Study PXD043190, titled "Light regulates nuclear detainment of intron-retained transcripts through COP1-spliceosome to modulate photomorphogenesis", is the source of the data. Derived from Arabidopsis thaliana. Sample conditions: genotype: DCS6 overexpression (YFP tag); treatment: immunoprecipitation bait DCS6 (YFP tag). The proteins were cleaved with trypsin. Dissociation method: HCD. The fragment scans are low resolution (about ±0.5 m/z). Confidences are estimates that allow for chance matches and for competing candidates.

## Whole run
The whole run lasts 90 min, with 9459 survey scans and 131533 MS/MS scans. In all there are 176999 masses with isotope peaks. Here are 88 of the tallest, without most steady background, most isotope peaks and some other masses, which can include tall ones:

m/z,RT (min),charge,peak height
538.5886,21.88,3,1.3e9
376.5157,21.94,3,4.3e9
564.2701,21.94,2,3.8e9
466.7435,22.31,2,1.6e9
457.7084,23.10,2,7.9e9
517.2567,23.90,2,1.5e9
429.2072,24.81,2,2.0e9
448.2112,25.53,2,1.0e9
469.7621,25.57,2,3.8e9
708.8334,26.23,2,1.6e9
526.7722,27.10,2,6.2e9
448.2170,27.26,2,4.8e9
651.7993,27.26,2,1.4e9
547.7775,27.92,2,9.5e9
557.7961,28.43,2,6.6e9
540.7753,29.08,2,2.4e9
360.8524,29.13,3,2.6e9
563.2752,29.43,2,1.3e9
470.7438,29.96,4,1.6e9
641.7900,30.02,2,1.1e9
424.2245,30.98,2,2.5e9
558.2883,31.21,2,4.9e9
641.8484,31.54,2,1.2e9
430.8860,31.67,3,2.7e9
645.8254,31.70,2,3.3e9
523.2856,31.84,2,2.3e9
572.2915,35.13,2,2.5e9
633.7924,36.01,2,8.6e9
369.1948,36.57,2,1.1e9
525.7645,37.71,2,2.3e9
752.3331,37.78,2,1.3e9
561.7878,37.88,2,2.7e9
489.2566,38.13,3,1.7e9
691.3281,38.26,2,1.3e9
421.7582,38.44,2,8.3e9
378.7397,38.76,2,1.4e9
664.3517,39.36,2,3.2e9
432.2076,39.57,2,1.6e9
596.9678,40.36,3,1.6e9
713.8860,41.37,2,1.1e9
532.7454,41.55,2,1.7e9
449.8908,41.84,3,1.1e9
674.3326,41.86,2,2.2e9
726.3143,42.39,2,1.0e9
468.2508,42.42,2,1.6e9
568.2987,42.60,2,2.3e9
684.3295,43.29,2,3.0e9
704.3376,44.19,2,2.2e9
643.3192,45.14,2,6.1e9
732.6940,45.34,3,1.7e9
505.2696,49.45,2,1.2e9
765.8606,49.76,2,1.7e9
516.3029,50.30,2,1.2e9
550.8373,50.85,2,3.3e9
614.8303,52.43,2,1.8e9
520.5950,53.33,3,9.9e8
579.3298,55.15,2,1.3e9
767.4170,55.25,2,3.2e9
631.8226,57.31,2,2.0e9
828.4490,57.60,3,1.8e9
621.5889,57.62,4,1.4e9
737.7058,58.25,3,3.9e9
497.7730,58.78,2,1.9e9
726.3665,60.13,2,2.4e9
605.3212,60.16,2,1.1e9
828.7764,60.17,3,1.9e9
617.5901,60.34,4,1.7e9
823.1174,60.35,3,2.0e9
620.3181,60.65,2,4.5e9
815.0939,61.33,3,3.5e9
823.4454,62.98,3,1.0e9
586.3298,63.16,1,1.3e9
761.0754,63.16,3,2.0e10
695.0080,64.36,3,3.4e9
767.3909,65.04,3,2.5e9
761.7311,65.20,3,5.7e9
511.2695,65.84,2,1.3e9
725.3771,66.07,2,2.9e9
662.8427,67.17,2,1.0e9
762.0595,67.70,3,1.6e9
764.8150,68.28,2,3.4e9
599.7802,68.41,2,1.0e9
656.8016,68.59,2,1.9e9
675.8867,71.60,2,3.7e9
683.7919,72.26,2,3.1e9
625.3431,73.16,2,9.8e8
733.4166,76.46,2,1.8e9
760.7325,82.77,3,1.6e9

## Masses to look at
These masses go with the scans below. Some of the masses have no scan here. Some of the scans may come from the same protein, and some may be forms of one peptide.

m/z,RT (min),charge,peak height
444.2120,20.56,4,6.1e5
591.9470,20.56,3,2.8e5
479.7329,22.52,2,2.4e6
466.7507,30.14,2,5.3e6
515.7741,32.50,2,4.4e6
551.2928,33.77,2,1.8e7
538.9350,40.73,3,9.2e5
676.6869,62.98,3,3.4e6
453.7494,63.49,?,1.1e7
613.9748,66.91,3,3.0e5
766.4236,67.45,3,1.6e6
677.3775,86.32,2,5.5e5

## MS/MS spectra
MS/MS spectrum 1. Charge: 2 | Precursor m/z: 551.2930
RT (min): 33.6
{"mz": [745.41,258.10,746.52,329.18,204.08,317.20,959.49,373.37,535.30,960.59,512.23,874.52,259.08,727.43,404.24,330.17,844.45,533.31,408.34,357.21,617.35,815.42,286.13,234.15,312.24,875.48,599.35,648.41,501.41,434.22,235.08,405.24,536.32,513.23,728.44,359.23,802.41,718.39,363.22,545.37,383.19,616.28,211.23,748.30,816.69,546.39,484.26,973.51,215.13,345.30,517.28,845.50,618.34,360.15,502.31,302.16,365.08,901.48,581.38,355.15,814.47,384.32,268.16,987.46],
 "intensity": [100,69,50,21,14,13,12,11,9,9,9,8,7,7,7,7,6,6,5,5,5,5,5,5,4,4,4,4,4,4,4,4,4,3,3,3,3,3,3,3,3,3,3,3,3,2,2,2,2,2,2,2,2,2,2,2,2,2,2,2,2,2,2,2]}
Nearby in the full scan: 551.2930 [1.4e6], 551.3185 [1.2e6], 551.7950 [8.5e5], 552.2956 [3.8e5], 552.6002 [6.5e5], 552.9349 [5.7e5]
Candidate: AADVPLTAESK
Match confidence: 99%
From: Acyl carrier protein 4, chloroplastic (ACP4, Q9SW21)
Peaks accounted for: y2 at 234.15; y3 at 363.22; y4 at 434.22; y5 at 535.30; y6 at 648.41; y7 at 745.41; y7 2+ at 373.37; y8 at 844.45; y9 at 959.49; b3 at 258.10; b4 at 357.21; y5-H2O at 517.28; y7-H2O at 727.43; a4 at 329.18; y5 M+1 at 536.32; y7 M+1 at 746.52; y8 M+1 at 845.50; y9 M+1 at 960.59

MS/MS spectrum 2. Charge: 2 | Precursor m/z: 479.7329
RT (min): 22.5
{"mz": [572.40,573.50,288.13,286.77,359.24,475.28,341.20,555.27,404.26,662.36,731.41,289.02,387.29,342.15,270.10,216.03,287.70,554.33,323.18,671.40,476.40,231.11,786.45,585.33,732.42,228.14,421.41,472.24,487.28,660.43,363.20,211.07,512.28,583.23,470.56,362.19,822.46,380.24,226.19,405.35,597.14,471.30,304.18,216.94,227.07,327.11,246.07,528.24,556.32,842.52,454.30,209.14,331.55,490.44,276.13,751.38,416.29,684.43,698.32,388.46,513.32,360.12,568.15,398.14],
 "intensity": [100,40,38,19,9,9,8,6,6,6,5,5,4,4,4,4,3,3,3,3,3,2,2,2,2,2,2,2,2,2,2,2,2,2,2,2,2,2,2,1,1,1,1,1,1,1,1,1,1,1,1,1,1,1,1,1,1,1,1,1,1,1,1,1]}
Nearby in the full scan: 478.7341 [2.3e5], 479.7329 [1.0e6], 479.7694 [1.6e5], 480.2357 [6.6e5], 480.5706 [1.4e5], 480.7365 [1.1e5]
Candidate: GDDVPAGTAR
Match confidence: 99%
From: Peptidyl-prolyl cis-trans isomerase CYP26-2, chloroplastic (CYP26-2, F4HTT6)
Peaks accounted for: y4 at 404.26; y5 at 475.28; y6 at 572.40; y6 2+ at 286.77; y7 at 671.40; y8 at 786.45; b3 at 288.13; y2-H2O at 228.14; y6-H2O at 554.33; b3-H2O at 270.10; a4 at 359.24; y4 M+1 at 405.35; y5 M+1 at 476.40; y6 M+1 at 573.50

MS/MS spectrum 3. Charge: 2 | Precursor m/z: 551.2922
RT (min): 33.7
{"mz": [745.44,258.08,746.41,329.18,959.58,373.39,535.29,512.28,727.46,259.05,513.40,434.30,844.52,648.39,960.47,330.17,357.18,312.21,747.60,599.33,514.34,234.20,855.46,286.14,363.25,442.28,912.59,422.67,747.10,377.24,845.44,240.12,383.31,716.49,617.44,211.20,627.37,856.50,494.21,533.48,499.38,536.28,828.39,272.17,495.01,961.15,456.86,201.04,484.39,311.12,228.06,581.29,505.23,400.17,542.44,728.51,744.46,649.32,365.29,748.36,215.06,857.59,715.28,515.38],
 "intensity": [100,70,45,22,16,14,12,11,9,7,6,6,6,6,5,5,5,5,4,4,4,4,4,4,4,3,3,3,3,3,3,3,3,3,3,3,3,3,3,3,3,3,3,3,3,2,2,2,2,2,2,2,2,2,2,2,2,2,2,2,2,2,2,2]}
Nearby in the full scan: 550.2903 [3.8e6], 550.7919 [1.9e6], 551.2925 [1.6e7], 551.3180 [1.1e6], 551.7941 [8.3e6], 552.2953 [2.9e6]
The same precursor as scan 1 and at about the same time. Recurring here: that scan's y3, y4, y5, y6, y7, y7 2+, y8 and y9.
Candidate: AADVPLTAESK
Match confidence: 99%
From: Acyl carrier protein 4, chloroplastic (ACP4, Q9SW21)
Peaks accounted for: y2 at 234.20; y3 at 363.25; y4 at 434.30; y5 at 535.29; y6 at 648.39; y7 at 745.44; y7 2+ at 373.39; y8 at 844.52; y9 at 959.58; b3 at 258.08; b4 at 357.18; y7-H2O at 727.46; b3-H2O at 240.12; a4 at 329.18; y5 M+1 at 536.28; y6 M+1 at 649.32; y7 M+1 at 746.41; y8 M+1 at 845.44; y9 M+1 at 960.47

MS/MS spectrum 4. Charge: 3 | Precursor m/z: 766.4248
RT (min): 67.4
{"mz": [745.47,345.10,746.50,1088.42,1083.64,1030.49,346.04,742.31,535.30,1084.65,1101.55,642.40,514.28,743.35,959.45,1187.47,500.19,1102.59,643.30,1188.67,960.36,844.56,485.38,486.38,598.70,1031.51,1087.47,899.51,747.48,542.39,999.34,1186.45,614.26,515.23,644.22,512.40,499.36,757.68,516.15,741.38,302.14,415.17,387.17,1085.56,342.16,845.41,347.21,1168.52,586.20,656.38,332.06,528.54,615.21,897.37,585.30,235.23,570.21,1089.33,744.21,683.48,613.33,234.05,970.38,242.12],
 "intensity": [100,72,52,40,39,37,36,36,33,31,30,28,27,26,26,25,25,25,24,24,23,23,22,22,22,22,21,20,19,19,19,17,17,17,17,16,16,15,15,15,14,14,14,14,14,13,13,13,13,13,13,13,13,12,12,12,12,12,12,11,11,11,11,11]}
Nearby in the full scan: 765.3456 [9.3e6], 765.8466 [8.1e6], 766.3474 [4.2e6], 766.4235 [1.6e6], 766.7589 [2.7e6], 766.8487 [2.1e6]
Relative to scan 1, this peptide measures about 1195.68 Da heavier. Recurring here: that scan's y2, y5, y7, y8 and y9.
Candidate: VSDIVKEQLALAADVPLTAESK
Match confidence: 99%
From: Acyl carrier protein 4, chloroplastic (ACP4, Q9SW21)
Peaks accounted for: y2 at 234.05; y5 at 535.30; y7 at 745.47; y8 at 844.56; y9 at 959.45; y10 at 1030.49; y11 at 1101.55; b3 at 302.14; b4 at 415.17; b5 at 514.28; b6 at 642.40; b8 at 899.51; b10 at 1083.64; b10 2+ or y11-H2O 2+ at 542.39; y7 M+1 at 746.50; y8 M+1 at 845.41; y10 M+1 at 1031.51; b10 M+1 at 1084.65; y11 M+1 at 1102.59

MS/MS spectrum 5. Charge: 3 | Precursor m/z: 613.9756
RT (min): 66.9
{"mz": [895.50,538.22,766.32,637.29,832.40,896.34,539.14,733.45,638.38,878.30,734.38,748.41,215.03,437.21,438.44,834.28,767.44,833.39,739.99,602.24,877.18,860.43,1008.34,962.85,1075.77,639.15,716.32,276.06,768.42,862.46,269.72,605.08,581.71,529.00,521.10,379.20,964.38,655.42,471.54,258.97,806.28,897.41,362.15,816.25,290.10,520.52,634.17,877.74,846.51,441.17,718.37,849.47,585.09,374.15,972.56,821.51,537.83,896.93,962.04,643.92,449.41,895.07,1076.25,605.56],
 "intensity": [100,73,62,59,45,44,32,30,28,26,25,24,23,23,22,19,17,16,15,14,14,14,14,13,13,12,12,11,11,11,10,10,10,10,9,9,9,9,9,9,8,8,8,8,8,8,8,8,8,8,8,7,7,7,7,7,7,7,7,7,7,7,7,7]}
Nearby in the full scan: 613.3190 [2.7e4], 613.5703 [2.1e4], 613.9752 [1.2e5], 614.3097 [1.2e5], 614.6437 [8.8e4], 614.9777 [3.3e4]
Candidate: VDFKDQVLEEVTFDR
Match confidence: 99%
From: Uncharacterized protein At2g15860 (Q9XIL7)
Peaks accounted for: y2 at 290.10; y3 at 437.21; y4 at 538.22; y4 2+ at 269.72; y5 at 637.29; y6 at 766.32; y7 at 895.50; y8 at 1008.34; y12 2+ at 739.99; b2 at 215.03; b3 at 362.15; b6 at 733.45; b7 at 832.40; b9 2+ at 537.83; b10 2+ at 602.24; y6-H2O at 748.41; b6-NH3 at 716.32; y4 M+1 at 539.14; y5 M+1 at 638.38; y6 M+1 at 767.44; y7 M+1 at 896.34

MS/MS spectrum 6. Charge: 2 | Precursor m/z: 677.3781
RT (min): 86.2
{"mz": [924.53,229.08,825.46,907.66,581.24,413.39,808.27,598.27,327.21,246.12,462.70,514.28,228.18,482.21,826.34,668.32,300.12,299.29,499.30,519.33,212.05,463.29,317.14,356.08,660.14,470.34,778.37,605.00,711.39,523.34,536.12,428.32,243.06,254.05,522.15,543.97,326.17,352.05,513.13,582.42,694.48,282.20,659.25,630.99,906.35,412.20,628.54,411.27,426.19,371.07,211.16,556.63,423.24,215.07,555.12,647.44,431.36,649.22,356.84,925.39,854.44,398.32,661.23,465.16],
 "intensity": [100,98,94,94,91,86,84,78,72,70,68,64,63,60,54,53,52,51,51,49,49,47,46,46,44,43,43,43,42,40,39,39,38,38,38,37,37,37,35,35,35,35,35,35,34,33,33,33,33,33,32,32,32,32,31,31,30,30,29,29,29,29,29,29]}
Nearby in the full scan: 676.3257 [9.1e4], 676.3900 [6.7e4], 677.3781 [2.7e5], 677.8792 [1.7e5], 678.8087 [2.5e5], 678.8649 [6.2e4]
Candidate: QNANAVLNVIANL
Match confidence: 99%
From: Aspartyl protease AED3 (AED3, O04496)
Peaks accounted for: y2 at 246.12; y3 at 317.14; b2 at 243.06; b5 at 499.30; b6 at 598.27; b7 at 711.39; b8 at 825.46; b9 at 924.53; y2-H2O at 228.18; b5-NH3 at 482.21; a2 at 215.07; parent-H2O 2+ at 668.32; b8 M+1 at 826.34; b9 M+1 at 925.39

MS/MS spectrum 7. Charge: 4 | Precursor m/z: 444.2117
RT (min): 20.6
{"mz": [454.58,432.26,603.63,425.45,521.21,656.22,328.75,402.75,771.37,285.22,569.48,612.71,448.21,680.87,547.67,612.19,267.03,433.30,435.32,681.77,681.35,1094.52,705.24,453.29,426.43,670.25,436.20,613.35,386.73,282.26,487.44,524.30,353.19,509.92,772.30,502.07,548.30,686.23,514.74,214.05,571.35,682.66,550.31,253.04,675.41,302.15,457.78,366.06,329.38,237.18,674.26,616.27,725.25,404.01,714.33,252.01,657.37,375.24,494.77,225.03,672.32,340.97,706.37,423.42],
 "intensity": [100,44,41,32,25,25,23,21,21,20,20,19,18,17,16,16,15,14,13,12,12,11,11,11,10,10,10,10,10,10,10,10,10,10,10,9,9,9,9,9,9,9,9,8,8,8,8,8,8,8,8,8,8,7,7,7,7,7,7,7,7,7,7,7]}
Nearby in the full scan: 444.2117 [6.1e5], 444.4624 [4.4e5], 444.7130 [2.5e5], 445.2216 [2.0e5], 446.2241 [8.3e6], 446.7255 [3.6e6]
Candidate: NVTVHEGEHDSHGSIR
Match confidence: 99%
From: Bet v I/Major latex protein domain-containing protein (At4g23680, A0A178V4S8)
Peaks accounted for: y3 at 375.24; y4 at 432.26; y5 2+ at 285.22; y6 at 656.22; y6 2+ at 328.75; y7 at 771.37; y10 at 1094.52; y10 2+ at 547.67; y11 2+ at 612.19; y12 2+ at 680.87; y14 3+ at 521.21; b2 at 214.05; b11 2+ at 603.63; y8 2+ or y12 3+ at 454.58; y4 M+1 at 433.30; y6 M+1 at 657.37; y7 M+1 at 772.30

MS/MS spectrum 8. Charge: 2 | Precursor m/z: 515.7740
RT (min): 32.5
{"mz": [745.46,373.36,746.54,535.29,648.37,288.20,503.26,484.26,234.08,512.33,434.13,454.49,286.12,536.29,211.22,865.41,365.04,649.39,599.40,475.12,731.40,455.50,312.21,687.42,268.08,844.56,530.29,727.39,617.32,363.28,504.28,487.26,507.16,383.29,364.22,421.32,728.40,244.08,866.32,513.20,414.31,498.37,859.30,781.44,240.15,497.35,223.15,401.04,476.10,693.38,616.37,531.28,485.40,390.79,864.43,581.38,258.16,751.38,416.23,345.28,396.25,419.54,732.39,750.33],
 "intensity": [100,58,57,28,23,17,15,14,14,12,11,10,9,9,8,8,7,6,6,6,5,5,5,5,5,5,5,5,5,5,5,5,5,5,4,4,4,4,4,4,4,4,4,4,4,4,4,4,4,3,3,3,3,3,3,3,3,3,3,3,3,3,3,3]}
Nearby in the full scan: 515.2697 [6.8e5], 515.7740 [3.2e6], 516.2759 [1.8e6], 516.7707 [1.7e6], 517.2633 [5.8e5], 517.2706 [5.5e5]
Compared with scan 3, the neutral mass is about 71.04 Da lighter. Recurring here: scan 3's y2, y3, y4, y5, y6, y7, y7 2+ and y8. Shifted by that mass: scan 3's b4 to 286.12 (b3 here).
Candidate: ADVPLTAESK
Match confidence: 99%
From: Acyl carrier protein 4, chloroplastic (ACP4, Q9SW21)
Peaks accounted for: y2 at 234.08; y3 at 363.28; y4 at 434.13; y5 at 535.29; y6 at 648.37; y7 at 745.46; y7 2+ at 373.36; y8 at 844.56; b3 at 286.12; b4 at 383.29; y4-H2O at 416.23; y7-H2O at 727.39; b3-H2O at 268.08; a3 at 258.16; y5 M+1 at 536.29; y6 M+1 at 649.39; y7 M+1 at 746.54

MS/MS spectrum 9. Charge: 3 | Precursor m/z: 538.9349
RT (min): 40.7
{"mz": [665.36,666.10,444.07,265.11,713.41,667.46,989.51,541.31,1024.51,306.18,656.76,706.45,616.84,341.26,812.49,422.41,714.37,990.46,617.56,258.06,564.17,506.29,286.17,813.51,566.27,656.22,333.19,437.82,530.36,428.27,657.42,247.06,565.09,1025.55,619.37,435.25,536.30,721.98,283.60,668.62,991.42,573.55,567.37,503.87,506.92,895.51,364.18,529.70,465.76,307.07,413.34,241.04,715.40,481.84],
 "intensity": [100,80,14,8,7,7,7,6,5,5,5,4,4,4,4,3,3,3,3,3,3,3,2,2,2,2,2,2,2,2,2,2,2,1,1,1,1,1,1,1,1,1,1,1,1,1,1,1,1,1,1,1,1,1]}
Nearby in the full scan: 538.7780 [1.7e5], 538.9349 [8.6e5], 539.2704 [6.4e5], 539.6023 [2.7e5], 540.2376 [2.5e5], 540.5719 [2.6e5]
Candidate: DGLPSRPGAVTEEMR
Match confidence: 99%
From: Exportin-T (PSD, Q7PC79)
Peaks accounted for: y2 at 306.18; y5 at 665.36; y9 at 989.51; y11 2+ at 616.84; y12 3+ at 444.07; b3 at 286.17; b7-NH3 at 706.45; y9 M+1 at 990.46

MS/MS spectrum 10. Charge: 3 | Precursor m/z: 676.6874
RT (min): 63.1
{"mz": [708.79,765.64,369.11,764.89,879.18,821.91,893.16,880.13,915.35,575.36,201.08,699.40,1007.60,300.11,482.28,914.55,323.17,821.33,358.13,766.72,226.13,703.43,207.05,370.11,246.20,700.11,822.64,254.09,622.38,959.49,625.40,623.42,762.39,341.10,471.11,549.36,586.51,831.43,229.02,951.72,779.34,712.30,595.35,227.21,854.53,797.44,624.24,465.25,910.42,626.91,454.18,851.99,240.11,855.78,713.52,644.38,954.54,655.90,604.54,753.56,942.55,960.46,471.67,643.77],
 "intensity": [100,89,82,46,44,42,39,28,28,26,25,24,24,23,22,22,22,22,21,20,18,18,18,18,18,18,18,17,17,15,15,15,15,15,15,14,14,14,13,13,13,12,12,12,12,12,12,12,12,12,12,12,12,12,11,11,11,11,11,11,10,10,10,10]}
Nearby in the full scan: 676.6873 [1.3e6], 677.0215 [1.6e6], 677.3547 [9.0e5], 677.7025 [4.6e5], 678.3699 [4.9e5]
Candidate: EAADLIEDLVQKKPAAETS
Match confidence: 99%
From: Acyl carrier protein 4, chloroplastic (ACP4, Q9SW21)
Peaks accounted for: y2 at 207.05; y6 at 575.36; y7 at 703.43; y8 at 831.43; y9 at 959.49; y13 2+ at 708.79; y14 2+ at 764.89; y15 2+ at 821.91; y16 2+ at 879.18; y17 2+ at 914.55; b2 at 201.08; b3-H2O at 254.09; b4-H2O at 369.11; b5-H2O at 482.28; b6-H2O at 595.35; y11 2+ or y16 3+ at 586.51; b4-H2O M+1 at 370.11; y9 M+1 at 960.46

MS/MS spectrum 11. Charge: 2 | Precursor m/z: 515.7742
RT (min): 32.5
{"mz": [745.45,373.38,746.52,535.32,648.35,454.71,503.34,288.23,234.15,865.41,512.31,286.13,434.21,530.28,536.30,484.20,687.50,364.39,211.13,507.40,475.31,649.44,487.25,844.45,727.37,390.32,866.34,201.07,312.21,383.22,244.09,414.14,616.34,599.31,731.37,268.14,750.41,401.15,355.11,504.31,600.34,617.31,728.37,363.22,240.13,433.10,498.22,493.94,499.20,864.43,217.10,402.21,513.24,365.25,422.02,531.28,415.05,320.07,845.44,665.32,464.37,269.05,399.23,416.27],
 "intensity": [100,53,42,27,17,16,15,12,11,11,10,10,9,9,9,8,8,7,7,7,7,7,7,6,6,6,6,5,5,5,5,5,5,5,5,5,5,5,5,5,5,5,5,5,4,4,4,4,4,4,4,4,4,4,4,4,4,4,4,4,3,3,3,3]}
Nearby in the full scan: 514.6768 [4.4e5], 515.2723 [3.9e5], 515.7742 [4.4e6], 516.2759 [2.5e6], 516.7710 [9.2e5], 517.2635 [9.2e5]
The same precursor as scan 8 and at about the same time. The peaks in common include scan 8's y2, y3, y4, y5, y6, y7, y7 2+ and y8.
Candidate: ADVPLTAESK
Match confidence: 99%
From: Acyl carrier protein 4, chloroplastic (ACP4, Q9SW21)
Peaks accounted for: y2 at 234.15; y3 at 363.22; y4 at 434.21; y5 at 535.32; y6 at 648.35; y7 at 745.45; y7 2+ at 373.38; y8 at 844.45; b3 at 286.13; b4 at 383.22; y2-NH3 at 217.10; y7-H2O at 727.37; a4 at 355.11; y5 M+1 at 536.30; y6 M+1 at 649.44; y7 M+1 at 746.52; y8 M+1 at 845.44

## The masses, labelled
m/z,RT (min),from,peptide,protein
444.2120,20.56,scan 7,NVTVHEGEHDSHGSIR,Bet v I/Major latex protein domain-containing protein (A0A178V4S8)
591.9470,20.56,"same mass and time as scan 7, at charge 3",NVTVHEGEHDSHGSIR,Bet v I/Major latex protein domain-containing protein (A0A178V4S8)
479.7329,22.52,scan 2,GDDVPAGTAR,CYP26-2
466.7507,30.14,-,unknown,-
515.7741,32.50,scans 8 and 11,ADVPLTAESK,ACP4
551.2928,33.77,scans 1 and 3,AADVPLTAESK,ACP4
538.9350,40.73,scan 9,DGLPSRPGAVTEEMR,PSD
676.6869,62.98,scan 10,EAADLIEDLVQKKPAAETS,ACP4
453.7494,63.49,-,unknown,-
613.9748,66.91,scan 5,VDFKDQVLEEVTFDR,Uncharacterized protein At2g15860 (Q9XIL7)
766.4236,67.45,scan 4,VSDIVKEQLALAADVPLTAESK,ACP4
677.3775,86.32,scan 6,QNANAVLNVIANL,AED3

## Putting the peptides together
- Scans 1, 3, 4, 8, 10 and 11: 4 peptides of Acyl carrier protein 4, chloroplastic (ACP4, Q9SW21). These scans cover residues 59-80 and 119-137 of its 137 residues.